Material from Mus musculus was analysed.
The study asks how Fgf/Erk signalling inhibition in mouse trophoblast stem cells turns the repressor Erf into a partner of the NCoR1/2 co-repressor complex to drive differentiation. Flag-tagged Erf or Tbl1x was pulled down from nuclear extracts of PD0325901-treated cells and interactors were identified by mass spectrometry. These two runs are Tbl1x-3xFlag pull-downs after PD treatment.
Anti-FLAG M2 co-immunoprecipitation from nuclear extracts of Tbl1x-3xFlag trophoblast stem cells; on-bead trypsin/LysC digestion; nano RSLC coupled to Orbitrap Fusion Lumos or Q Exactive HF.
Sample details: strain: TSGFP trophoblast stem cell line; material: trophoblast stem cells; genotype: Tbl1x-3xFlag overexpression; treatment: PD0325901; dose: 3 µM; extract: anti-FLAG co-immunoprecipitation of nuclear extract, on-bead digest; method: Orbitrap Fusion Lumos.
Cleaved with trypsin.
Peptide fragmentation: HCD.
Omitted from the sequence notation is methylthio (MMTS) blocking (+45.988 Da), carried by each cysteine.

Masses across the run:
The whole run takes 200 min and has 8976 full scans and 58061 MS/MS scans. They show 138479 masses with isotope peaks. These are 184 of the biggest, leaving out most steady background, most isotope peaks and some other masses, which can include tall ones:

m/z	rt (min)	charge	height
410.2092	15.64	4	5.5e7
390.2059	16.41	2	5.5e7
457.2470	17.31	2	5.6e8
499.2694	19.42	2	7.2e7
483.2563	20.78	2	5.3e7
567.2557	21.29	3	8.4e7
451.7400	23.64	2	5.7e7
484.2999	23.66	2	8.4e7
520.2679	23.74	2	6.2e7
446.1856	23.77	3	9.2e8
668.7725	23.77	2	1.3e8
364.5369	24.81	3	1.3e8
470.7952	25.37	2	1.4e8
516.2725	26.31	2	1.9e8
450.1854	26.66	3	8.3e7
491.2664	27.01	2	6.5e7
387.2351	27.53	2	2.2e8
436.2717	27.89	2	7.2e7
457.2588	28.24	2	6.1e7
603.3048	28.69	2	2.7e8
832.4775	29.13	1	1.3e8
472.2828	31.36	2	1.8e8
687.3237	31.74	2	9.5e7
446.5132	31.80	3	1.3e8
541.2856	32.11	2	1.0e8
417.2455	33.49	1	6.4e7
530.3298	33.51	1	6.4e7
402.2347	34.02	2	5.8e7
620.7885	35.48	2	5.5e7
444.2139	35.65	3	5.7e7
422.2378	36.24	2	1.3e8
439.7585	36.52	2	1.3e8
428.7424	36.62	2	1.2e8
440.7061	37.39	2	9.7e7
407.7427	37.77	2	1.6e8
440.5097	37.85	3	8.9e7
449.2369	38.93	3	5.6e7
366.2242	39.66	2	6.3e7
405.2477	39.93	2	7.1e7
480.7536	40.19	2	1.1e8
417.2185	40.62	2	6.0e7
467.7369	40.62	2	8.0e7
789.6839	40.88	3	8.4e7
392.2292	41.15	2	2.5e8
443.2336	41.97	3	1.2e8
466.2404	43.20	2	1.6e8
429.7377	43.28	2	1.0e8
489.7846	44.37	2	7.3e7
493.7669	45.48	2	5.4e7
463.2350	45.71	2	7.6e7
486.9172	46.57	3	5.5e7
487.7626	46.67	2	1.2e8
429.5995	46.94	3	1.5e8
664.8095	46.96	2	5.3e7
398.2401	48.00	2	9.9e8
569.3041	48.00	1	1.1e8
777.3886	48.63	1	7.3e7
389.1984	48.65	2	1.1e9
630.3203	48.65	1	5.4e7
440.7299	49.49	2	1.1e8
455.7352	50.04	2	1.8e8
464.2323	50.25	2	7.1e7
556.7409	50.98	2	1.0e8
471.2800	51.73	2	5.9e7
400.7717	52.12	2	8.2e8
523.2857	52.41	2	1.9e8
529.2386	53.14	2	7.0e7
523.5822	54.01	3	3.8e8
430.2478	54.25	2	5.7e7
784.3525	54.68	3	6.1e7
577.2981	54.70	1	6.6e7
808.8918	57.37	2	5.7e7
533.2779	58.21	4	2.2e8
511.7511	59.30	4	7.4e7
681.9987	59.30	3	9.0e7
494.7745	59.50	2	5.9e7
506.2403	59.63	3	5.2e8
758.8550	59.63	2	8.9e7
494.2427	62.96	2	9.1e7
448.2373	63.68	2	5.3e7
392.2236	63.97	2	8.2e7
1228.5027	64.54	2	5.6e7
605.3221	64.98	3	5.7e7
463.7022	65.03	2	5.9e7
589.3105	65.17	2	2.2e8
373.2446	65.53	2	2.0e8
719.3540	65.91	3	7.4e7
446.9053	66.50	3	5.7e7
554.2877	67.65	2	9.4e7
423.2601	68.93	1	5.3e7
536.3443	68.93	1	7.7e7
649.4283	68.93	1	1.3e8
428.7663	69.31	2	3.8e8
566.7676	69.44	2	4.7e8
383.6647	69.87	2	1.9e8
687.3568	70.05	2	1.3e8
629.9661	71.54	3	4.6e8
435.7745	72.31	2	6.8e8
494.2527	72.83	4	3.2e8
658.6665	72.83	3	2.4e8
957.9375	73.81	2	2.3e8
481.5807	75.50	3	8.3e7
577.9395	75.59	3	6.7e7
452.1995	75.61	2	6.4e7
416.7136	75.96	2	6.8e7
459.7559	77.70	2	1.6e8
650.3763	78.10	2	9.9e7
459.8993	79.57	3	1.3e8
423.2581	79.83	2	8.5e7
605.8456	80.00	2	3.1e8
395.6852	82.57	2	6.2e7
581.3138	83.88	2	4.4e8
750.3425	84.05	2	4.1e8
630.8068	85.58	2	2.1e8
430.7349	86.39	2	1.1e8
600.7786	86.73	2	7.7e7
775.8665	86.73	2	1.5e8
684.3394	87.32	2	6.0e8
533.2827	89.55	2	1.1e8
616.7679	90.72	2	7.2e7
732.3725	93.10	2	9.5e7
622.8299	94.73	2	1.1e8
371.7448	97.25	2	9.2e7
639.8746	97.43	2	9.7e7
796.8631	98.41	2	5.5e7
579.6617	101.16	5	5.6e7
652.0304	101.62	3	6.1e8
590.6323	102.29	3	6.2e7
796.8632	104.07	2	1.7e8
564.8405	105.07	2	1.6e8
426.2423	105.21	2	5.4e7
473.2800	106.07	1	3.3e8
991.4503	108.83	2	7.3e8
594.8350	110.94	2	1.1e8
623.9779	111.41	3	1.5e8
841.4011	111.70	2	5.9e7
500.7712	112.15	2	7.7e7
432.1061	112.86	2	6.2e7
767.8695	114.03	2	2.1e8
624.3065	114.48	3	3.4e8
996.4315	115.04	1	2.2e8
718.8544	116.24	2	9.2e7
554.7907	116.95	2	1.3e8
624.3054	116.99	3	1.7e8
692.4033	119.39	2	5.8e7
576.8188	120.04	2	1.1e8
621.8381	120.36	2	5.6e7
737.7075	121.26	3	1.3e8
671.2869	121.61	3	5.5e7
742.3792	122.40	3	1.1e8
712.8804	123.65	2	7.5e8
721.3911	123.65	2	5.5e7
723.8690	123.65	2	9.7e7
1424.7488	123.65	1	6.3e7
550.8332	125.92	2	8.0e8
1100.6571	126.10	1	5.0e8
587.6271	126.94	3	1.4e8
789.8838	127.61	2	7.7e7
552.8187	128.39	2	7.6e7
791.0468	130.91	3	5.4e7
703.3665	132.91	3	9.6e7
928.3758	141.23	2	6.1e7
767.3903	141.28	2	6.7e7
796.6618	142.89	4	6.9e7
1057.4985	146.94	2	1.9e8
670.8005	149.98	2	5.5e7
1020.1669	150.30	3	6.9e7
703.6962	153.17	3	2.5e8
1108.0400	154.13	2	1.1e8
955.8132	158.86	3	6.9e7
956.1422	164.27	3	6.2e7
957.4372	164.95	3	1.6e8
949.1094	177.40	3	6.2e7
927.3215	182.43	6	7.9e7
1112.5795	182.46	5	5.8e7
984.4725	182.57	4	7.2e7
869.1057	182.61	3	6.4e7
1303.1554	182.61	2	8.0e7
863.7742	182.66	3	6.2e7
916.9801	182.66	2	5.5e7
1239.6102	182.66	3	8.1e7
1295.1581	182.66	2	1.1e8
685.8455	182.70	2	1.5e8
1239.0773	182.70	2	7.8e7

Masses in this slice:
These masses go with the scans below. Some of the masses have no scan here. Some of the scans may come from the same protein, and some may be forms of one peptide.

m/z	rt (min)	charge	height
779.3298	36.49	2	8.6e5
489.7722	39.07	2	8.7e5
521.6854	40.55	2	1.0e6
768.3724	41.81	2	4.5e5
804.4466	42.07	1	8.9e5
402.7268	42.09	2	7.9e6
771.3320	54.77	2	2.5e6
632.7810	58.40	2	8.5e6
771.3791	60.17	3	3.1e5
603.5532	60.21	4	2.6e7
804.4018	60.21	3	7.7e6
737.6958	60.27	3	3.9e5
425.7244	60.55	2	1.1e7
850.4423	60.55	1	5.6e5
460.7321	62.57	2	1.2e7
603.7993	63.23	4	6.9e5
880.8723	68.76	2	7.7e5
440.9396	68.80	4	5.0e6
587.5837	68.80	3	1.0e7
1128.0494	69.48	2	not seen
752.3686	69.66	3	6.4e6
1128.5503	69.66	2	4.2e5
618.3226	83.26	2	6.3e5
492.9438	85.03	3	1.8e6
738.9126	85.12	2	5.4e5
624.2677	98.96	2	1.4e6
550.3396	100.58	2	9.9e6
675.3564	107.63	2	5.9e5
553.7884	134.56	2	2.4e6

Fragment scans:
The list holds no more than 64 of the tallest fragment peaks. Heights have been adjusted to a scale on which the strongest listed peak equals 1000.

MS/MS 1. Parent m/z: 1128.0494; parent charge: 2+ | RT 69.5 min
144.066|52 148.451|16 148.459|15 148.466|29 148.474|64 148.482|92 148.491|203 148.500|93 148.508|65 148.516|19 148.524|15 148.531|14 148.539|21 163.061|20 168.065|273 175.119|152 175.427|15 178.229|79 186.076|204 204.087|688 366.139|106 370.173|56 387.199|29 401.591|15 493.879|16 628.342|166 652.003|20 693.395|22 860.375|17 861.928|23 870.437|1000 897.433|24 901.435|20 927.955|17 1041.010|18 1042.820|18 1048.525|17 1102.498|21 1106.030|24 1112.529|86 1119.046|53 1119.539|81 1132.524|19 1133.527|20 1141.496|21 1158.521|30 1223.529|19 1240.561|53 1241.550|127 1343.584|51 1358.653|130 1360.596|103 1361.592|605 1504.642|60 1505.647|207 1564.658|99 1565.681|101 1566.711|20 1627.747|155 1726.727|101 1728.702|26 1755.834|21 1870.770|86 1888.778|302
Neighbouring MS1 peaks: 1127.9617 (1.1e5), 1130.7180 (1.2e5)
Proposed sequence: VTAEDPQRPSSSVGTDQLPDR, probability 90%
Source protein: Probable helicase senataxin (Setx, A2AKX3)
Ion assignments: y1 = 175.119, y3-NH3 = 370.173, y3 = 387.199, y5 = 628.342, y16-NH3^2 = 861.928, y16^2 = 870.437, b8 = 897.433, y8 = 901.435, y17^2 = 927.955, b20^2 = 1041.010, prec-H2O^2 = 1119.046, prec-NH3^2 = 1119.539, y13 = 1358.653, b16 = 1627.747, b17 = 1755.834

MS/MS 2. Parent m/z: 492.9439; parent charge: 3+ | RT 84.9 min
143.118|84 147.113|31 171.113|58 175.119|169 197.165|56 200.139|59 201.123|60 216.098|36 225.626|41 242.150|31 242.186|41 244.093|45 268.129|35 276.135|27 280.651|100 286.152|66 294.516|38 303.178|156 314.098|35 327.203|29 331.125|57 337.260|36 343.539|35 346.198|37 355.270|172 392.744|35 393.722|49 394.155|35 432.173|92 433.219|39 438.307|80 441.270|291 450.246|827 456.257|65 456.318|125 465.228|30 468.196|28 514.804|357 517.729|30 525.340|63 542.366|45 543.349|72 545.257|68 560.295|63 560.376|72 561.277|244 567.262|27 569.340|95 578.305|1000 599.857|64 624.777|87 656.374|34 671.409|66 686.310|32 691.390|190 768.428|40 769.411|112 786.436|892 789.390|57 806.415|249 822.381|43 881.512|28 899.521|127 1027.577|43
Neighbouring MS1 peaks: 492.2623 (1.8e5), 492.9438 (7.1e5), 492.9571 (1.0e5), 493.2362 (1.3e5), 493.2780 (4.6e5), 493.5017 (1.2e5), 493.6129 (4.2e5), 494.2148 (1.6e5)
Proposed sequence: KLLTSQDLQFQR, probability 99%
Source protein: Probable helicase senataxin (Setx, A2AKX3)
Ion assignments: y1 = 175.119, int SQ = 216.098, y3^2 = 225.626, int LQ = 242.150, b2 = 242.186, int QD = 244.093, int QF = 276.135, y2-NH3 = 286.152, y2 = 303.178, b6-H2O^2 = 327.203, int SQD = 331.125, b3-H2O = 337.260, y5^2 = 346.198, b3 = 355.270, b7^2 = 393.722, int TSQD = 432.173, y3-NH3 = 433.219, b4-H2O = 438.307, y3 = 450.246, b4 = 456.318, b5-H2O = 525.340, b5 = 543.349, y4-H2O = 560.295, y4-NH3 = 561.277, y4 = 578.305, b6 = 671.409, y5 = 691.390, b7-H2O = 768.428, b7-NH3 = 769.411, b7 = 786.436, y6-NH3 = 789.390, y6 = 806.415, b8-H2O = 881.512, b8 = 899.521, b9 = 1027.577

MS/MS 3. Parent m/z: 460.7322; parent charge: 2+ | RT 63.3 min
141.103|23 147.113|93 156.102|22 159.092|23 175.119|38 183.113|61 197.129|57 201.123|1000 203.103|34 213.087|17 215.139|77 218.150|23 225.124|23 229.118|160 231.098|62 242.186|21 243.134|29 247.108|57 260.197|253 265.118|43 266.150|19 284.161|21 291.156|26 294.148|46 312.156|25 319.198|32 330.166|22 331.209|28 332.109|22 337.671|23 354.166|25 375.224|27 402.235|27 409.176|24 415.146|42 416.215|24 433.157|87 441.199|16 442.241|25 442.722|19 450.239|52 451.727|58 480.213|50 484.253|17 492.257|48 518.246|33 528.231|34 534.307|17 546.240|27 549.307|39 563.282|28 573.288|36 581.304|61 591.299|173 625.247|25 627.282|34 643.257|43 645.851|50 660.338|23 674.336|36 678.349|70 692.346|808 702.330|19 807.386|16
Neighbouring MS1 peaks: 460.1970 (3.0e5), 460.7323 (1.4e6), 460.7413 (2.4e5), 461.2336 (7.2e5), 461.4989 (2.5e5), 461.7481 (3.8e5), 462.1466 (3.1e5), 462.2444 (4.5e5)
Proposed sequence: DLTESDLK, probability 95%
Source protein: Probable helicase senataxin (Setx, A2AKX3)
Ion assignments: y1 = 147.113, int LT-H2O = 197.129, a2 = 201.123, int TE-CO = 203.103, int TE-H2O = 213.087, int LT = 215.139, b2 = 229.118, int TE = 231.098, y2-H2O = 242.186, y2 = 260.197, b3-H2O = 312.156, b3 = 330.166, int ESD = 332.109, y6-H2O^2 = 337.671, y3 = 375.224, int TESD = 433.157, b4-H2O = 441.199, prec-H2O^2 = 451.727, a5 = 518.246, b5-H2O = 528.231, b5 = 546.240, y5-H2O = 573.288, y5 = 591.299, b6-H2O = 643.257, y6-H2O = 674.336, y6 = 692.346

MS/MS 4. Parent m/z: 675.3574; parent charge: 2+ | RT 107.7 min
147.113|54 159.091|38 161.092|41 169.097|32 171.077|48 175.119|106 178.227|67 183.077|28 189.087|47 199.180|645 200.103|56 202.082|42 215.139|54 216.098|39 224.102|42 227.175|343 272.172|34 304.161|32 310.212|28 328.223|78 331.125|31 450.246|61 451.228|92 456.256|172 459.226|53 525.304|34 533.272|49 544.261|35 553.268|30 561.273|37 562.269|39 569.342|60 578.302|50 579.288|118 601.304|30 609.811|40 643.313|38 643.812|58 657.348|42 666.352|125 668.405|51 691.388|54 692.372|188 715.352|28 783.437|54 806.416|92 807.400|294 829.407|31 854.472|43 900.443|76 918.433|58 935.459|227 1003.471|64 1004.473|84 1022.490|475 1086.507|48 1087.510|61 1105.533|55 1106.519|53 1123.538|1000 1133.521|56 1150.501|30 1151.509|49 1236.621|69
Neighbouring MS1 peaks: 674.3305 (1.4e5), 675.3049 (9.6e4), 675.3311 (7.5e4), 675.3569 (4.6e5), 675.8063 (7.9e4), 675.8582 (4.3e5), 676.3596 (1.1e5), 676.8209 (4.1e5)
Proposed sequence: LLTSQDLQFQ[Deamidated]R, probability 85% / LLTSQDLQ[Deamidated]FQR, probability 10%
Source protein: Probable helicase senataxin (Setx, A2AKX3)
Ion assignments (top candidate): int TS-CO = 161.092, int TS-H2O = 171.077, y1 = 175.119, int TS = 189.087, a2 = 199.180, int LT = 215.139, int SQ = 216.098, b2 = 227.175, y2 = 304.161, b3-H2O = 310.212, b3 = 328.223, int SQD = 331.125, y3 = 451.228, y7-H2O^2 = 459.226, b5-H2O = 525.304, y9-H2O^2 = 553.268, y9^2 = 562.269, y4 = 579.288, y10-H2O^2 = 609.811, prec-H2O^2 = 666.352, y5 = 692.372, y6 = 807.400, y7-NH3 = 918.433, y7 = 935.459, y8-H2O = 1004.473, y8 = 1022.490, y9-H2O = 1105.533, y9-NH3 = 1106.519, y9 = 1123.538, y10 = 1236.621

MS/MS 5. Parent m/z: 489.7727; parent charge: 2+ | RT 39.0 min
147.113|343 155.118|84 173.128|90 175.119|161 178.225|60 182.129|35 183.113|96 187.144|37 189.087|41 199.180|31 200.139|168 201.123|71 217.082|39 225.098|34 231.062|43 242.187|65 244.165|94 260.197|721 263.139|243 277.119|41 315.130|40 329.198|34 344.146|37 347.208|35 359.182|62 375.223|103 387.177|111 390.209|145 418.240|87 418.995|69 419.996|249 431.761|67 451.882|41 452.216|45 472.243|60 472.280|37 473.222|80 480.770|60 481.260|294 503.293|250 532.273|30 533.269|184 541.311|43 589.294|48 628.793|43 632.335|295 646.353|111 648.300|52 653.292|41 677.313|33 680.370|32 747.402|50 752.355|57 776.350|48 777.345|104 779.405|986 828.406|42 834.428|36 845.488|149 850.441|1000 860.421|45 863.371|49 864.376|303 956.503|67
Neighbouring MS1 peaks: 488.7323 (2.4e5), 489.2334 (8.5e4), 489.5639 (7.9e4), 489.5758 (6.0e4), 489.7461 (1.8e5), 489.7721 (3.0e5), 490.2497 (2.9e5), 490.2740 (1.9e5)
Proposed sequence: KAFELSQR, probability 99%
Source protein: Probable helicase senataxin (Setx, A2AKX3)
Ion assignments: int LS-CO = 173.128, y1 = 175.119, b2-H2O = 182.129, b2-NH3 = 183.113, b2 = 200.139, int LS = 201.123, int FE = 277.119, b3-H2O = 329.198, b3 = 347.208, y3 = 390.209, prec-H2O^2 = 480.770, prec-NH3^2 = 481.260, y4 = 503.293, y5 = 632.335, y6 = 779.405, y7 = 850.441

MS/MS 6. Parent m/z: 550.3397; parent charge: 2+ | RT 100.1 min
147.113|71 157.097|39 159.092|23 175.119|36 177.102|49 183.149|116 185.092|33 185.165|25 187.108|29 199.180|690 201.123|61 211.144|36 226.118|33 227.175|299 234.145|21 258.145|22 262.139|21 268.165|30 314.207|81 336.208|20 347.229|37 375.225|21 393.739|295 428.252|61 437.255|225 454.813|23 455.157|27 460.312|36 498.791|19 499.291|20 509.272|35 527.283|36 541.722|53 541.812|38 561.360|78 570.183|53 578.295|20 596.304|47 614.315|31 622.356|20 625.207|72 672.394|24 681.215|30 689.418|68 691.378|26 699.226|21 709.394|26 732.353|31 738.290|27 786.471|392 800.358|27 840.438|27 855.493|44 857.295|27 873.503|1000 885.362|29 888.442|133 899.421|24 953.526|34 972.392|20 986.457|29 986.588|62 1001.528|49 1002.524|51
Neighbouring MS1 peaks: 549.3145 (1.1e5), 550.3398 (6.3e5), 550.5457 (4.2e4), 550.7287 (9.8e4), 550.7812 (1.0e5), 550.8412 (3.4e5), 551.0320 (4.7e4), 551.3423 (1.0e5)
Proposed sequence: LISPQTLSIK, probability 99%
Source protein: Probable helicase senataxin (Setx, A2AKX3)
Ion assignments: y1 = 147.113, int SP-CO = 157.097, int SP = 185.092, a2 = 199.180, int IS = 201.123, int PQ = 226.118, b2 = 227.175, b3 = 314.207, y6-H2O^2 = 336.208, y3 = 347.229, y7^2 = 393.739, y8-H2O^2 = 428.252, y8^2 = 437.255, y4 = 460.312, int PQTLS = 527.283, y5 = 561.360, b6-H2O = 622.356, y6-NH3 = 672.394, y6 = 689.418, y7 = 786.471, y8-H2O = 855.493, y8 = 873.503, y9 = 986.588

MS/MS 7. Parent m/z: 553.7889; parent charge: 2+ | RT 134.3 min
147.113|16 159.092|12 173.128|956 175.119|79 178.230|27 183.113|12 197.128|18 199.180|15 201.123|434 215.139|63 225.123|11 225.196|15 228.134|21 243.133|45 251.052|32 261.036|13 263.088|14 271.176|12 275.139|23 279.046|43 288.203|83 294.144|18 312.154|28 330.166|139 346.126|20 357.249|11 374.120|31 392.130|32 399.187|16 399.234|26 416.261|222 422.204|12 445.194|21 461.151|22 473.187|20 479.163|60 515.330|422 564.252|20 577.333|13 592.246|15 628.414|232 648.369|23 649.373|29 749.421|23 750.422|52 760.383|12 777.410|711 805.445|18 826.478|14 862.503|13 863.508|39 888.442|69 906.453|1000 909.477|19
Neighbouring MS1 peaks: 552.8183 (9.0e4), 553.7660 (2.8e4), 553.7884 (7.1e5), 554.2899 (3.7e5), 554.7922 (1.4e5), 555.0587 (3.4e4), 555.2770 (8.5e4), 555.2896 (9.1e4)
Proposed sequence: SLECIVQLR, probability 99%
Source protein: Probable helicase senataxin (Setx, A2AKX3)
Ion assignments: a2 = 173.128, y1 = 175.119, b2-H2O = 183.113, b2 = 201.123, int LE-CO = 215.139, int LE-H2O = 225.123, int VQ = 228.134, int LE = 243.133, int EC-CO = 251.052, int EC-H2O = 261.036, int CI = 263.088, y2-NH3 = 271.176, int EC = 279.046, y2 = 288.203, b3-H2O = 312.154, b3 = 330.166, int LEC-H2O = 374.120, int LEC = 392.130, y3-NH3 = 399.234, y3 = 416.261, b4-H2O = 461.151, b4 = 479.163, y4 = 515.330, a5 = 564.252, b5 = 592.246, y5 = 628.414, y6-NH3 = 760.383, y6 = 777.410, y7-H2O = 888.442, y7 = 906.453

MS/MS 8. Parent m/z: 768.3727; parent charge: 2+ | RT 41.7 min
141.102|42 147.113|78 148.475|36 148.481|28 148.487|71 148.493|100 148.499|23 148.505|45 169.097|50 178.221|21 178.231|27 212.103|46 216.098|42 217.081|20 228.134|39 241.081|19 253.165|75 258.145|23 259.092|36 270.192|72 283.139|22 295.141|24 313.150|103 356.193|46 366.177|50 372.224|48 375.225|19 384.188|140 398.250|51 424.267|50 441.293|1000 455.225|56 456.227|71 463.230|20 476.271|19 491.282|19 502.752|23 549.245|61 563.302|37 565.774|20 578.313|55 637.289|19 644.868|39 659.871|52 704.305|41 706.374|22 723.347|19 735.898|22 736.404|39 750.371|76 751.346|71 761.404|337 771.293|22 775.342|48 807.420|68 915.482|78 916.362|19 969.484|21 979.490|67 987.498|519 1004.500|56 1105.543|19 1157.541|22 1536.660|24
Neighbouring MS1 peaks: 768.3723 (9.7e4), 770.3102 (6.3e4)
Proposed sequence: LRQCPEPTSTVEK as its M+2 isotope, probability 90%
Source protein: Probable helicase senataxin (Setx, A2AKX3)
Ion assignments: y1 = 147.113, b2-NH3 = 253.165, y2-H2O = 258.145, b2 = 270.192, y3 = 375.225, b3 = 398.250, y4 = 476.271, y5 = 563.302, y7 = 761.404, y9-H2O = 969.484, y9 = 987.498

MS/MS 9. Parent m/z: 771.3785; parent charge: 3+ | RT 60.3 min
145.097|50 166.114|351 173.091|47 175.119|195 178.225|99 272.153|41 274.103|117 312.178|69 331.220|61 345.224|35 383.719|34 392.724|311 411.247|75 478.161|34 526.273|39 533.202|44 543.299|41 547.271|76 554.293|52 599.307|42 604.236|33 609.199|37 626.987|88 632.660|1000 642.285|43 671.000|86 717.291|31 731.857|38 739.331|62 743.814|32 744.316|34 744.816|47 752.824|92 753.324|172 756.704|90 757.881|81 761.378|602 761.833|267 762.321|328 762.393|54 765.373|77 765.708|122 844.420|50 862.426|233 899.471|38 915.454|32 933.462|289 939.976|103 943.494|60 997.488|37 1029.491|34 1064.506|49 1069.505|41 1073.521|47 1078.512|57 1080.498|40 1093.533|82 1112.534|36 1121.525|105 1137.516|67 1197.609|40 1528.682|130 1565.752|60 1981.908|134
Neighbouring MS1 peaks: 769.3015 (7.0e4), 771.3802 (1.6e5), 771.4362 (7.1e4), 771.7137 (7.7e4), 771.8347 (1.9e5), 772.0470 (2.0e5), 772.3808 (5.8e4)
Proposed sequence: TAEDPQRPSSSVGTDQLPDRR, probability 90%
Source protein: Probable helicase senataxin (Setx, A2AKX3)
Ion assignments: a2 = 145.097, y2^2 = 166.114, b2 = 173.091, y1 = 175.119, y4^2 = 272.153, int GTD = 274.103, y2 = 331.220, y6-H2O^2 = 383.719, y6^2 = 392.724, y4-NH3 = 526.273, y4 = 543.299, y18^3 = 671.000, y14^2 = 757.881, prec-H2O^3 = 765.373, prec-NH3^3 = 765.708, y7 = 899.471, y17-NH3^2 = 939.976, y18-NH3^2 = 997.488, b15 = 1528.682, b19 = 1981.908

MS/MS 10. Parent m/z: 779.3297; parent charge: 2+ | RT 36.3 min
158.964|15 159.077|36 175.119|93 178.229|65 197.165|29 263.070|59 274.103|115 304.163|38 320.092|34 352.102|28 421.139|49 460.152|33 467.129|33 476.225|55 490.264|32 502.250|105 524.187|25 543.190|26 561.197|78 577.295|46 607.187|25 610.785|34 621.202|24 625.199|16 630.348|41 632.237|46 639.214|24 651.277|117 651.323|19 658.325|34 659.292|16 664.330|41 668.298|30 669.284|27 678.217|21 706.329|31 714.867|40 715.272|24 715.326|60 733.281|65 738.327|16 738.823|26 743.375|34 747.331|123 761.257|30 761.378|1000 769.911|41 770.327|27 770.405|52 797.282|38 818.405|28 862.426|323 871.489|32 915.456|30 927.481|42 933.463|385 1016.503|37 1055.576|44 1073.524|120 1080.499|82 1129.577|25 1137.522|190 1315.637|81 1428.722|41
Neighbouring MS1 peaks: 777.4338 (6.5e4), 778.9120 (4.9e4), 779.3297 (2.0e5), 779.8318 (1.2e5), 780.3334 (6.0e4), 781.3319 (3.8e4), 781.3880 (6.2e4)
Proposed sequence: SADM[Oxidation]GM[Oxidation]ATPSSSVER, probability 99%
Source protein: Probable helicase senataxin (Setx, A2AKX3)
Ion assignments: b2 = 159.077, y1 = 175.119, int DM[Oxidation] = 263.070, b3 = 274.103, y2 = 304.163, int DM[Oxidation]G = 320.092, int M[Oxidation]GM[Oxidation] = 352.102, b4 = 421.139, b5-H2O = 460.152, int DM[Oxidation]GM[Oxidation] = 467.129, y4 = 490.264, b6-CH4SO = 561.197, y5 = 577.295, b6-H2O = 607.187, b6 = 625.199, b7-CH4SO = 632.237, y6 = 664.330, b7-H2O = 678.217, b8-CH4SO = 733.281, y7-H2O = 743.375, prec-CH4SO^2 = 747.331, y7 = 761.378, prec-H2O^2 = 770.327, b8 = 797.282, y8 = 862.426, y9-H2O = 915.456, y9 = 933.463, y10-CH4SO = 1016.503, y11-CH4SO = 1073.524, y10 = 1080.499, y11 = 1137.522
Likely interfering peptide: KIGEEEIQKPEEK (2+, m/z 778.91): y4 = 502.250, y5 = 630.348, y7 = 871.489, b8 = 927.481, b9 = 1055.576, y9 = 1129.577, y11 = 1315.637, y12 = 1428.722

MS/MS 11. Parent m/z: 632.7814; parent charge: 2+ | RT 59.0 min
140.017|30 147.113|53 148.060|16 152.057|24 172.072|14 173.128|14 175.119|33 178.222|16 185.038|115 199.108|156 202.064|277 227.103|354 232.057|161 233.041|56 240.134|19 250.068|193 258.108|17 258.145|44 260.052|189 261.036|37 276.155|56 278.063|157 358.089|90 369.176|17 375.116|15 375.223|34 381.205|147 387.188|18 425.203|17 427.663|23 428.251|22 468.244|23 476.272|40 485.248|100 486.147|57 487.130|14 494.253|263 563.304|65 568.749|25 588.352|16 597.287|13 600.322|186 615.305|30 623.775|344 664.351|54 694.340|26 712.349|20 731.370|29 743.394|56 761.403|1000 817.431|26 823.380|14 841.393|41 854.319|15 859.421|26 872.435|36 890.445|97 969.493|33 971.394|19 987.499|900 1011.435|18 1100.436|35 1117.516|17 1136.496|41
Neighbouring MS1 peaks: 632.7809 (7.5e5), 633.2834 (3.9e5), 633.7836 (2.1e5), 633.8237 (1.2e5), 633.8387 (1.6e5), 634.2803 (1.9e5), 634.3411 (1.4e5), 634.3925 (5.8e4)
Proposed sequence: QCPEPTSTVEK, probability 99%
Source protein: Probable helicase senataxin (Setx, A2AKX3)
Ion assignments: y1 = 147.113, int PT = 199.108, int PE = 227.103, a2 = 250.068, y2-H2O = 258.145, b2-H2O = 260.052, b2-NH3 = 261.036, y2 = 276.155, b2 = 278.063, b3-NH3 = 358.089, b3 = 375.116, y3 = 375.223, y7^2 = 381.205, int PTST = 387.188, int PEPT = 425.203, y4 = 476.272, y9-H2O^2 = 485.248, b4-H2O = 486.147, b4-NH3 = 487.130, y9^2 = 494.253, y5 = 563.304, y10^2 = 568.749, prec-H2O^2 = 623.775, y6 = 664.351, y7-H2O = 743.394, y7 = 761.403, y8-H2O = 872.435, y8 = 890.445, y9-H2O = 969.493, b9-H2O = 971.394, y9 = 987.499, b10-H2O = 1100.436, y10 = 1136.496

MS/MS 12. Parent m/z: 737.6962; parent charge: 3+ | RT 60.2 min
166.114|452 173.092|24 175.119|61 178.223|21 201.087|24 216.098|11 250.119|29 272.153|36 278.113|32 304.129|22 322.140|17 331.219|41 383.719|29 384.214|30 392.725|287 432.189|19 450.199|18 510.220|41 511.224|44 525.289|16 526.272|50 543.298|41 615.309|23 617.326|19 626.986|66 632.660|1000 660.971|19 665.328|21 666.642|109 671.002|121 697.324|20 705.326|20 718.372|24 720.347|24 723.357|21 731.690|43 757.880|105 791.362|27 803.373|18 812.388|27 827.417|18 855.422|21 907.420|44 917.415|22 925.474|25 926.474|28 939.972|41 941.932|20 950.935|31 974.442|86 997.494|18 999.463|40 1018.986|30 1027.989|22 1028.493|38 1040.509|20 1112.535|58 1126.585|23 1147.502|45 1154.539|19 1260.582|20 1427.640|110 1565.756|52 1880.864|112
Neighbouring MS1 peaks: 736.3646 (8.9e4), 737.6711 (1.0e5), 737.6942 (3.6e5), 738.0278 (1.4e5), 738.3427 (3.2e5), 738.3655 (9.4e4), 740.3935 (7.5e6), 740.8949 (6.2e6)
Compared with scan 9, the neutral mass is about 101.05 Da lighter. Shared peaks include that scan's y1, y2, y2^2, y4, y4^2, y6^2, y14^2 and y18^3. Shifted by that mass: scan 9's b15 to 1427.640 (b14 here), b19 to 1880.864 (b18 here).
Proposed sequence: AEDPQRPSSSVGTDQLPDRR, probability 90%
Source protein: Probable helicase senataxin (Setx, A2AKX3)
Ion assignments: y2^2 = 166.114, a2 = 173.092, y1 = 175.119, b2 = 201.087, y4^2 = 272.153, y2 = 331.219, y6-H2O^2 = 383.719, y6-NH3^2 = 384.214, y6^2 = 392.725, y4-H2O = 525.289, y4-NH3 = 526.272, y4 = 543.298, y17^3 = 632.660, y18^3 = 671.002, b6 = 697.324, prec-H2O^3 = 731.690, y14^2 = 757.880, y15-NH3^2 = 827.417, y17-NH3^2 = 939.972, y18-NH3^2 = 997.494, b19^2 = 1018.986, y9-NH3 = 1040.509, b11 = 1154.539, b14 = 1427.640, b18 = 1880.864

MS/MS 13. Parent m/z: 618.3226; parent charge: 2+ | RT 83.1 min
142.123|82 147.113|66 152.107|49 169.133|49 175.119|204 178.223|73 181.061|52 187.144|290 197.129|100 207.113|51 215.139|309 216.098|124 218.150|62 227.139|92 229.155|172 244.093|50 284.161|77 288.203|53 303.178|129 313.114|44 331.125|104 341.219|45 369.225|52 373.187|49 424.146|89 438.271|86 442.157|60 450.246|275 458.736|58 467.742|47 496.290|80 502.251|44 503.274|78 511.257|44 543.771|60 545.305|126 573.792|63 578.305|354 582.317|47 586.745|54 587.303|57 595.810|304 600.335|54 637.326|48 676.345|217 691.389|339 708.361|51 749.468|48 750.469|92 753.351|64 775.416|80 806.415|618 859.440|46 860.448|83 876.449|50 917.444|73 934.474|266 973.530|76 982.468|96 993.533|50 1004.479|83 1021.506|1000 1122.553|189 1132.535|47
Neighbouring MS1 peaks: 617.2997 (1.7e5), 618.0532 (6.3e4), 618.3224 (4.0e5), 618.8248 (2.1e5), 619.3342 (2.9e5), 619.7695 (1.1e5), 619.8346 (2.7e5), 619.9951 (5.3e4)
Against scan 2, the neutral mass is about 241.18 Da lighter. Shared peaks include that scan's y1, y2, y3, y4, y5 and y6. Moved by the same mass: scan 2's b4 to 215.139 (b2 here).
Proposed sequence: LTSQDLQFQR, probability 99%
Source protein: Probable helicase senataxin (Setx, A2AKX3)
Ion assignments: y1 = 175.119, a2 = 187.144, b2-H2O = 197.129, b2 = 215.139, int SQ = 216.098, int QD = 244.093, b3-H2O = 284.161, y2 = 303.178, int SQD-H2O = 313.114, int SQD = 331.125, y3 = 450.246, y7-H2O^2 = 458.736, y7^2 = 467.742, y8-H2O^2 = 502.251, y8^2 = 511.257, y4 = 578.305, y5 = 691.389, y6 = 806.415, y7-NH3 = 917.444, y7 = 934.474, y8-NH3 = 1004.479, y8 = 1021.506, y9 = 1122.553

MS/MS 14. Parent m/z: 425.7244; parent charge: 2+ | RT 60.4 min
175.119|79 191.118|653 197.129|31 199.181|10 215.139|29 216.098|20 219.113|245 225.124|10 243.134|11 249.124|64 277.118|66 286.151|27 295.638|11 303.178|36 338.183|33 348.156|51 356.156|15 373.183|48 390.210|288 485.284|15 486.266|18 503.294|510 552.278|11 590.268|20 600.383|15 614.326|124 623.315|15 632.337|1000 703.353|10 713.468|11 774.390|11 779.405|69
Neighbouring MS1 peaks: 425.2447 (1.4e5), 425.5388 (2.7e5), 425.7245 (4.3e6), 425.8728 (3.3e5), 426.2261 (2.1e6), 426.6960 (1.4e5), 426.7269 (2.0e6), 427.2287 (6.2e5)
Against scan 5, this peptide measures about 128.10 Da lighter. The peaks in common include scan 5's y1, y3, y4, y5 and y6. Shifted by that mass: that scan's b3 to 219.113 (b2 here).
Proposed sequence: AFELSQR, probability 99%
Source protein: Probable helicase senataxin (Setx, A2AKX3)
Ion assignments: y1 = 175.119, a2 = 191.118, int EL-CO = 215.139, int SQ = 216.098, b2 = 219.113, int EL-H2O = 225.124, int EL = 243.134, int FE-CO = 249.124, int FE = 277.118, y2-NH3 = 286.151, y2 = 303.178, b3 = 348.156, y3-NH3 = 373.183, y3 = 390.210, y4-H2O = 485.284, y4-NH3 = 486.266, y4 = 503.294, y5-H2O = 614.326, y5 = 632.337, y6 = 779.405

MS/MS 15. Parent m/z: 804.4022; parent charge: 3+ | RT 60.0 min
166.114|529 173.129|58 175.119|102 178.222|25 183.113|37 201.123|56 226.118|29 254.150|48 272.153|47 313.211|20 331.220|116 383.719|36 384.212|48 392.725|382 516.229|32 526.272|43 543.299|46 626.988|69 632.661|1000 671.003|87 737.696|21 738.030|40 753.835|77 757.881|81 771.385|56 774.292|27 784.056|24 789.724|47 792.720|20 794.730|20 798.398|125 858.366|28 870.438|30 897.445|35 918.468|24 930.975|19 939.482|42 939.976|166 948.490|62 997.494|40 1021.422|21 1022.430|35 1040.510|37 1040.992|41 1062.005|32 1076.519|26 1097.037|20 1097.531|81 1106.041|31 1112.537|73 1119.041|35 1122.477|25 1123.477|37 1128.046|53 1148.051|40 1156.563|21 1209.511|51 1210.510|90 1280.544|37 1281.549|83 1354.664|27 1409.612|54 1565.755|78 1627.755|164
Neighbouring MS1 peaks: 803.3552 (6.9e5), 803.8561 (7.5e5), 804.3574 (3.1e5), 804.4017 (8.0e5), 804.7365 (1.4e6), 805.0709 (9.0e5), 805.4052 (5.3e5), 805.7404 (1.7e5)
Against scan 9, the neutral mass is about 99.07 Da heavier. The two peak together, so the shorter may have broken off the longer in the ion source. The peaks in common include scan 9's y1, y2, y2^2, y4, y4^2, y6^2 and y14^2. Moved by the same mass: that scan's b15 to 1627.755 (b16 here).
Proposed sequence: VTAEDPQRPSSSVGTDQLPDRR, probability 90%
Source protein: Probable helicase senataxin (Setx, A2AKX3)
Ion assignments: y2^2 = 166.114, a2 = 173.129, y1 = 175.119, b2-H2O = 183.113, b2 = 201.123, int PQ = 226.118, b3-H2O = 254.150, y4^2 = 272.153, y2-H2O = 313.211, y2 = 331.220, y6-H2O^2 = 383.719, y6-NH3^2 = 384.212, y6^2 = 392.725, b5 = 516.229, y4-NH3 = 526.272, y4 = 543.299, y20^3 = 737.696, y20^3 M+1 = 738.030, y14^2 = 757.881, prec-H2O^3 = 798.398, b8 = 897.445, y17-H2O^2 = 939.482, y17-NH3^2 = 939.976, y17^2 = 948.490, y18-NH3^2 = 997.494, y9-NH3 = 1040.510, b20^2 = 1040.992, y19-NH3^2 = 1062.005, y20-H2O^2 = 1097.037, y20-NH3^2 = 1097.531, y20^2 = 1106.041, b21^2 = 1119.041, y21-NH3^2 = 1148.051, y21^2 = 1156.563, b13 = 1354.664, b16 = 1627.755

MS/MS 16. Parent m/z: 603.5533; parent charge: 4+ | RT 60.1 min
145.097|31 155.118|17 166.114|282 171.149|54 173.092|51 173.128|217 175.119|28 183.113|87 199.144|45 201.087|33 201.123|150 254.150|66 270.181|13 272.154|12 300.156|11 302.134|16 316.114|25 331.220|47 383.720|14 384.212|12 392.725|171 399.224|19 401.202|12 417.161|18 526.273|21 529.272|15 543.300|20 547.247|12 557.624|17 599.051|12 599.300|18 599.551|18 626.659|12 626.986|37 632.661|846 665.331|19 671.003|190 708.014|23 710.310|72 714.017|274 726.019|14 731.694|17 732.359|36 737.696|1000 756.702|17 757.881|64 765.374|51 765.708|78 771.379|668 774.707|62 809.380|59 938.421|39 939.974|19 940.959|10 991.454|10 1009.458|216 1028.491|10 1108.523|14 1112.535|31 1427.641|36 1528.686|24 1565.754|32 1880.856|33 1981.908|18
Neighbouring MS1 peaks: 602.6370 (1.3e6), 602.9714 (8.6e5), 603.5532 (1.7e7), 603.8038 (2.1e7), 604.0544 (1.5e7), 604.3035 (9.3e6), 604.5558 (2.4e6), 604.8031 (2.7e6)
Same neutral mass as scan 15, in a different charge state and at about the same time. Recurring here: that scan's y1, y2, y2^2, y4, y4^2, y6^2, y14^2 and y20^3.
Proposed sequence: VTAEDPQRPSSSVGTDQLPDRR, probability 99%
Source protein: Probable helicase senataxin (Setx, A2AKX3)
Ion assignments: int TA-CO = 145.097, y2^2 = 166.114, int TA = 173.092, a2 = 173.128, y1 = 175.119, b2-H2O = 183.113, int AE = 201.087, b2 = 201.123, b3-H2O = 254.150, y4^2 = 272.154, int TAE = 302.134, int AED = 316.114, y2 = 331.220, y6-H2O^2 = 383.720, y6-NH3^2 = 384.212, y6^2 = 392.725, b4 = 401.202, int TAED = 417.161, y4-NH3 = 526.273, y9^2 = 529.272, y4 = 543.300, y15^3 = 557.624, prec-H2O^4 = 599.051, prec-NH3^4 = 599.300, prec-NH3^4 M+1 = 599.551, y17^3 = 632.661, y18^3 = 671.003, y19^3 = 714.017, y20^3 = 737.696, y14^2 = 757.881, y21^3 = 771.379, y17-NH3^2 = 939.974
Likely interfering peptide: VVAEVYDQER (2+, m/z 604.30): b2 = 199.144, b3 = 270.181, b4 = 399.224, y4 = 547.247, y5 = 710.310, y6 = 809.380, y7 = 938.421, y8 = 1009.458, y9 = 1108.523

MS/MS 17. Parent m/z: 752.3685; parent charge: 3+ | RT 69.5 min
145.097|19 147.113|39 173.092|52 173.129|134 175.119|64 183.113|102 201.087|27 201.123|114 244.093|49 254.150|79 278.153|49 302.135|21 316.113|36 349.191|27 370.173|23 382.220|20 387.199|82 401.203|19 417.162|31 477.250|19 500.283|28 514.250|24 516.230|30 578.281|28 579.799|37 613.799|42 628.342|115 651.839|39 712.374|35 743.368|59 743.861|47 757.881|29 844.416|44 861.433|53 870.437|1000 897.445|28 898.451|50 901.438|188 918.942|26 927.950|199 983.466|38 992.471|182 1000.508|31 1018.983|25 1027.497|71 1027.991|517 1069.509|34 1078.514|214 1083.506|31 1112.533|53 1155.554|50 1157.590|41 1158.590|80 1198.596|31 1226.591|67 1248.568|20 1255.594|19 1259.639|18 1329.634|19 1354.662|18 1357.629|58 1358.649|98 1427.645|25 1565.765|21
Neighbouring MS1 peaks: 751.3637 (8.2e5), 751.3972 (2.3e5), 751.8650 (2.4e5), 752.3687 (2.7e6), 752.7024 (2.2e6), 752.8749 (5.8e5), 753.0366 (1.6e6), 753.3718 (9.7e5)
The same neutral mass as scan 1, in a different charge state and at about the same time. Shared peaks include scan 1's b8, y1, y3, y5, y8, y13, y16^2 and y17^2.
Proposed sequence: VTAEDPQRPSSSVGTDQLPDR, probability 99%
Source protein: Probable helicase senataxin (Setx, A2AKX3)
Ion assignments: int TA-CO = 145.097, int TA = 173.092, a2 = 173.129, y1 = 175.119, b2-H2O = 183.113, int AE = 201.087, b2 = 201.123, int DQ = 244.093, b3-H2O = 254.150, int TAE = 302.135, int AED = 316.113, y3-NH3 = 370.173, int PQR = 382.220, y3 = 387.199, b4 = 401.203, int TAED = 417.162, y4 = 500.283, b5 = 516.230, y5 = 628.342, y6 = 743.368, y14^2 = 757.881, y7 = 844.416, y16-H2O^2 = 861.433, y16^2 = 870.437, b8 = 897.445, y8 = 901.438, y17-H2O^2 = 918.942, y17^2 = 927.950, y18^2 = 992.471, y9 = 1000.508, y19-H2O^2 = 1018.983, y19^2 = 1027.991, y20^2 = 1078.514, b12 = 1255.594, b13 = 1354.662, y13 = 1358.649

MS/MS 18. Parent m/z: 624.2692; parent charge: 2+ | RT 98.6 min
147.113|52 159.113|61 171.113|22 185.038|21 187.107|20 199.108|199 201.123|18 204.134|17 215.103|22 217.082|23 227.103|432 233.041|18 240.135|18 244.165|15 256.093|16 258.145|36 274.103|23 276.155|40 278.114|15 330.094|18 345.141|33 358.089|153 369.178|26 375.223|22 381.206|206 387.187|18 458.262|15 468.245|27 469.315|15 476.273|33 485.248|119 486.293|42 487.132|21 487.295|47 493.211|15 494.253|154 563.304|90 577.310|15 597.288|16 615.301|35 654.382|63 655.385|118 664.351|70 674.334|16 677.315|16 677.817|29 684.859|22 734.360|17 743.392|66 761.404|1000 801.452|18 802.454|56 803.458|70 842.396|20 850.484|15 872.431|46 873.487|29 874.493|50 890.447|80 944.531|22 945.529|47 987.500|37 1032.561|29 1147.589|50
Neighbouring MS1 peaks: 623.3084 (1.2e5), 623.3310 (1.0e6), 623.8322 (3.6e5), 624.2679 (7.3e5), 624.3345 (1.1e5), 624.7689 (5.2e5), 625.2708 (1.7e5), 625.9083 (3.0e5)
Compared with scan 11, this peptide measures about 17.02 Da lighter. Recurring here: that scan's y4, y5, y6, y7, y7^2, y8, y9 and y9^2. Moved by the same mass: scan 11's b3 to 358.089.
Proposed sequence: [Gln->pyro-Glu]-QCPEPTSTVEK, probability 99%
Source protein: Probable helicase senataxin (Setx, A2AKX3)
Ion assignments: y1 = 147.113, int PT-CO = 171.113, int PT = 199.108, int TV = 201.123, int PE = 227.103, a2 = 233.041, y2-H2O = 258.145, y2 = 276.155, a3 = 330.094, b3 = 358.089, y3 = 375.223, y7^2 = 381.206, int PTST = 387.187, y4-H2O = 458.262, y4 = 476.273, y9-H2O^2 = 485.248, b4 = 487.132, y9^2 = 494.253, y5 = 563.304, int PTSTVE = 615.301, y6 = 664.351, y7-H2O = 743.392, y7 = 761.404, y8-H2O = 872.431, y8 = 890.447, y9 = 987.500

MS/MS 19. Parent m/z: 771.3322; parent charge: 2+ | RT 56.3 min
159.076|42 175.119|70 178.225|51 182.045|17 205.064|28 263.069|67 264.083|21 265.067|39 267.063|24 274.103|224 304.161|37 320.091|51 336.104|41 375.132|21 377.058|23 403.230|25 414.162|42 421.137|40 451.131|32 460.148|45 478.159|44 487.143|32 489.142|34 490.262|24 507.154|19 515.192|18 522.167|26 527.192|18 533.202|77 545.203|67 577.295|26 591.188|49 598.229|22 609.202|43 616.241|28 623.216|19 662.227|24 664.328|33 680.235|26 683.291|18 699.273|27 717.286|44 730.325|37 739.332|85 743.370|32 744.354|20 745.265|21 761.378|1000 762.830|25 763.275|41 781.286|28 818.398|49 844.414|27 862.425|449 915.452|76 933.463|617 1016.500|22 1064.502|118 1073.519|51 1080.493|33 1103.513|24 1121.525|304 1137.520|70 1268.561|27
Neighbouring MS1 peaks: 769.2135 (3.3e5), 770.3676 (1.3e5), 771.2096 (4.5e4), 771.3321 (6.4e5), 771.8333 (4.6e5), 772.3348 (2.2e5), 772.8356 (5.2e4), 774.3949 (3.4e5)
Compared with scan 10, this peptide measures about 16.00 Da lighter. Shared peaks include that scan's y1, y2, y4, y5, y6, y7, y8 and y9. Shifted by that mass: scan 10's b6 to 609.202, b8 to 781.286, y10 to 1064.502, y11 to 1121.525.
Proposed sequence: SADM[Oxidation]GMATPSSSVER, probability 99%
Source protein: Probable helicase senataxin (Setx, A2AKX3)
Ion assignments: b2 = 159.076, y1 = 175.119, int M[Oxidation]G = 205.064, int DM[Oxidation] = 263.069, b3 = 274.103, y2 = 304.161, int DM[Oxidation]G = 320.091, int M[Oxidation]GM = 336.104, y3 = 403.230, b5-CH4SO = 414.162, b4 = 421.137, int DM[Oxidation]GM = 451.131, b5-H2O = 460.148, b5 = 478.159, y4 = 490.262, b6-CH4SO = 545.203, y5 = 577.295, b6-H2O = 591.188, b6 = 609.202, b7-CH4SO = 616.241, b7-H2O = 662.227, y6 = 664.328, b7 = 680.235, y13-H2O^2 = 683.291, b8-CH4SO = 717.286, prec-CH4SO^2 = 739.332, y7-H2O = 743.370, y7-NH3 = 744.354, y7 = 761.378, b8-H2O = 763.275, b8 = 781.286, y8-H2O = 844.414, y8 = 862.425, y9-H2O = 915.452, y9 = 933.463, y10 = 1064.502, y11-H2O = 1103.513, y11 = 1121.525, y12 = 1268.561

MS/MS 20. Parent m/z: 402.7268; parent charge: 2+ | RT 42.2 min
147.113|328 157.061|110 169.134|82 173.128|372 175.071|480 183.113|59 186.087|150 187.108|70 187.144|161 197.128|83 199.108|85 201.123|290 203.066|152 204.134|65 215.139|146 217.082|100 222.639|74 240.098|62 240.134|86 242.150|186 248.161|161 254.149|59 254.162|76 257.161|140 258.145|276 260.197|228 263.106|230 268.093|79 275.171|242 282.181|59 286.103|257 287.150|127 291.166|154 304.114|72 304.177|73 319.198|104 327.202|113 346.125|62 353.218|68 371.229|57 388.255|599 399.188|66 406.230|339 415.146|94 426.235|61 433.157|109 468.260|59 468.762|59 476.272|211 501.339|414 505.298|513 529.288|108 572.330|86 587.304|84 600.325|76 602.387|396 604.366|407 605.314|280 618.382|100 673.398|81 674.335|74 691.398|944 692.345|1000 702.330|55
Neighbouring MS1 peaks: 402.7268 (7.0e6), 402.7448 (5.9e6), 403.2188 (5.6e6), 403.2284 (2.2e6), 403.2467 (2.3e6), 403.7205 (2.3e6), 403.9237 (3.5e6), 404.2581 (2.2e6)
Proposed sequence: DSTILQK, probability 99%
Source protein: Probable helicase senataxin (Setx, A2AKX3)
Ion assignments: y1 = 147.113, a2 = 175.071, b2 = 203.066, y2-H2O = 257.161, y2-NH3 = 258.145, y2 = 275.171, b3-H2O = 286.103, b3 = 304.114, y3-NH3 = 371.229, y3 = 388.255, b4-H2O = 399.188, y4 = 501.339, y5 = 602.387

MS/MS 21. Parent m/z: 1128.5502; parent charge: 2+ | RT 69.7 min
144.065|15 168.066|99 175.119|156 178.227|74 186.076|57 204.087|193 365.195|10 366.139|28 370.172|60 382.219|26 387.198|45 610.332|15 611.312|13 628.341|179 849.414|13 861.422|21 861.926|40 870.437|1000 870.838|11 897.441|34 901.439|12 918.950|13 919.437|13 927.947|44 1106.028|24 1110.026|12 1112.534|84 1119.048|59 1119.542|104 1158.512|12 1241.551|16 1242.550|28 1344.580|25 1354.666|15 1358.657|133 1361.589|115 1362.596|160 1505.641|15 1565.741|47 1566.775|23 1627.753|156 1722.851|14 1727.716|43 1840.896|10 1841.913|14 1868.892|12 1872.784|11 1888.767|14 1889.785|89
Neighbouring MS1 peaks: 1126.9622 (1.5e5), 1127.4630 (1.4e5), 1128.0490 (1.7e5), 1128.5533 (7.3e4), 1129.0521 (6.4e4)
Proposed sequence: VTAEDPQRPSSSVGTDQLPDR as its M+1 isotope, probability 90%
Source protein: Probable helicase senataxin (Setx, A2AKX3)
Ion assignments: y1 = 175.119, y3-NH3 = 370.172, int PQR = 382.219, y3 = 387.198, y5-H2O = 610.332, y5-NH3 = 611.312, y5 = 628.341, y16-NH3^2 = 861.926, y16^2 = 870.437, b8 = 897.441, y8 = 901.439, y17-H2O^2 = 918.950, y17-NH3^2 = 919.437, y17^2 = 927.947, prec-H2O^2 = 1119.048, prec-NH3^2 = 1119.542, b13 = 1354.666, y13 = 1358.657, b16 = 1627.753, y16-NH3 = 1722.851, a18 = 1840.896, a18 M+1 = 1841.913, b18 = 1868.892

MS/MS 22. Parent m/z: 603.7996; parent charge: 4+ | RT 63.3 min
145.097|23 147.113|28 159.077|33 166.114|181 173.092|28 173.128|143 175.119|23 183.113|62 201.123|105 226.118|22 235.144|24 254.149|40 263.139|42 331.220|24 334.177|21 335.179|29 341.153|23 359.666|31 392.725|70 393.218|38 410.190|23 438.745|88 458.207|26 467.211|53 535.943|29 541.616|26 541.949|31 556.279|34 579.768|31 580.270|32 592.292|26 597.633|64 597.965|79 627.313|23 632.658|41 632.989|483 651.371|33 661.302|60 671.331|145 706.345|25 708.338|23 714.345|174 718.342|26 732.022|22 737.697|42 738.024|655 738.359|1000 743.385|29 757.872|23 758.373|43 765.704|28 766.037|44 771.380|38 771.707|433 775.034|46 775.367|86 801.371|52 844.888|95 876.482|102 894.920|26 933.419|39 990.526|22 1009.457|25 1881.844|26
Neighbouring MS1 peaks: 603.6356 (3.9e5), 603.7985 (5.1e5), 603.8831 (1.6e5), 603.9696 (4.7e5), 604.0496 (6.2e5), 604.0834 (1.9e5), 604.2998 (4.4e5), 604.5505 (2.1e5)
Compared with scan 15, this peptide measures about 0.98 Da heavier. The peaks in common include scan 15's b2, y1, y2 and y2^2. Moved by the same mass, divided by the ion's charge: scan 15's y6^2 to 393.218, y14^2 to 758.373, y20^3 to 738.024.
Proposed sequence: VTAEDPQRPSSSVGTDQ[Deamidated]LPDRR, probability 70% / VTAEDPQ[Deamidated]RPSSSVGTDQLPDRR, probability 5%
Source protein: Probable helicase senataxin (Setx, A2AKX3), if the peptide is right
Ion assignments (top candidate): int TA-CO = 145.097, int GT = 159.077, y2^2 = 166.114, int TA = 173.092, a2 = 173.128, y1 = 175.119, b2-H2O = 183.113, b2 = 201.123, int PQ = 226.118, b3-H2O = 254.149, y2 = 331.220, y6^2 = 393.218, y17^3 = 632.989, y18^3 = 671.331, b14^2 = 706.345, y19^3 = 714.345, y20^3 = 738.024, y20^3 M+1 = 738.359, y14^2 = 758.373, y21^3 = 771.707

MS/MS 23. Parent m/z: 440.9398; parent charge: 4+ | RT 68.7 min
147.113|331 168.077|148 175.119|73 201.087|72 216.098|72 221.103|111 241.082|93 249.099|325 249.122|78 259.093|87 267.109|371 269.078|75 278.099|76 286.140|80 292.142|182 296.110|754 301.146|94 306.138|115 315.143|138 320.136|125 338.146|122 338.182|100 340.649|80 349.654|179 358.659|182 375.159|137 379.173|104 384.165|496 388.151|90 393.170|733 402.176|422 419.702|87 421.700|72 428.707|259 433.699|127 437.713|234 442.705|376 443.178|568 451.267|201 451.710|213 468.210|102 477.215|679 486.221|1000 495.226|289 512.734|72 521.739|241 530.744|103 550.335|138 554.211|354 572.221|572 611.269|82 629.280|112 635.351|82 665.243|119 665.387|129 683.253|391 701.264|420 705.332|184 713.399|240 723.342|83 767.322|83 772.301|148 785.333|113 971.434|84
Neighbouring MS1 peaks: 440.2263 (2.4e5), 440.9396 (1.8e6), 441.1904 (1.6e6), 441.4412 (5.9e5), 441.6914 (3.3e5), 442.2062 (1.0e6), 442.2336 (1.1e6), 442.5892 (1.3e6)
Proposed sequence: EHAGPHSSVSAEEFCK, probability 99%
Source protein: Probable helicase senataxin (Setx, A2AKX3)
Ion assignments: y1 = 147.113, int AE = 201.087, int EE-H2O = 241.082, b2-H2O = 249.099, int EE = 259.093, b2 = 267.109, y4-NH3^2 = 278.099, int GPH = 292.142, y2 = 296.110, b6-H2O^2 = 306.138, b6^2 = 315.143, b3-H2O = 320.136, b3 = 338.146, b7-H2O^2 = 349.654, b7^2 = 358.659, int GPHS = 379.173, b8-H2O^2 = 393.170, b8^2 = 402.176, b9-H2O^2 = 442.705, y3 = 443.178, b9^2 = 451.710, b10-H2O^2 = 486.221, b10^2 = 495.226, b11-H2O^2 = 521.739, b11^2 = 530.744, y4-H2O = 554.211, y4 = 572.221, b6-H2O = 611.269, b6 = 629.280, y5-H2O = 683.253, y5 = 701.264, y6 = 772.301, b8-H2O = 785.333, b10-H2O = 971.434

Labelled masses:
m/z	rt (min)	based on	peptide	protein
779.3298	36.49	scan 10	SADM[Oxidation]GM[Oxidation]ATPSSSVER	Setx
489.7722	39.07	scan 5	KAFELSQR	Setx
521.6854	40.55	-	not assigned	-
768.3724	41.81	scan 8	LRQCPEPTSTVEK as its M+2 isotope	Setx
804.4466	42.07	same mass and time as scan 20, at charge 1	DSTILQK	Setx
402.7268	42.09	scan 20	DSTILQK	Setx
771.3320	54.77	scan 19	SADM[Oxidation]GMATPSSSVER	Setx
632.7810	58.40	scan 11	QCPEPTSTVEK	Setx
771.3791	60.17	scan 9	TAEDPQRPSSSVGTDQLPDRR	Setx
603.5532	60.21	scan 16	VTAEDPQRPSSSVGTDQLPDRR	Setx
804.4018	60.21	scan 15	VTAEDPQRPSSSVGTDQLPDRR	Setx
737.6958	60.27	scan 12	AEDPQRPSSSVGTDQLPDRR	Setx
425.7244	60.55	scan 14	AFELSQR	Setx
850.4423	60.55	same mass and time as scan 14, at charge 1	AFELSQR	Setx
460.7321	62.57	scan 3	DLTESDLK	Setx
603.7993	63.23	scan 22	VTAEDPQRPSSSVGTDQ[Deamidated]LPDRR (uncertain)	Setx, if the peptide is right
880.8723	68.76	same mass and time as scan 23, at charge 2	EHAGPHSSVSAEEFCK	Setx
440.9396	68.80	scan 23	EHAGPHSSVSAEEFCK	Setx
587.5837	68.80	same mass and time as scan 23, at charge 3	EHAGPHSSVSAEEFCK	Setx
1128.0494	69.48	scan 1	VTAEDPQRPSSSVGTDQLPDR	Setx
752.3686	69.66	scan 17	VTAEDPQRPSSSVGTDQLPDR	Setx
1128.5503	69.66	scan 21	VTAEDPQRPSSSVGTDQLPDR as its M+1 isotope	Setx
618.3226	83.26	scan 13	LTSQDLQFQR	Setx
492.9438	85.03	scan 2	KLLTSQDLQFQR	Setx
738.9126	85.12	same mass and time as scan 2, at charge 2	KLLTSQDLQFQR	Setx
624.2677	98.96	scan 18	[Gln->pyro-Glu]-QCPEPTSTVEK	Setx
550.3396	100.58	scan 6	LISPQTLSIK	Setx
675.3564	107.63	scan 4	LLTSQDLQFQ[Deamidated]R (site uncertain)	Setx
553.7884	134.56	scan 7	SLECIVQLR	Setx

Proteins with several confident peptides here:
- Scans 1, 2, 3, 4, 5, 6, 7, 8, 9, 10, 11, 12, 13, 14, 15, 16, 17, 18, 19, 20, 21 and 23: 17 peptides of Probable helicase senataxin (Setx, A2AKX3). These scans cover residues 1130-1145, 1159-1210, 1262-1274, 1283-1299, 1316-1325 and 1329-1340 of its 2646 residues. Scan 22 may belong here too.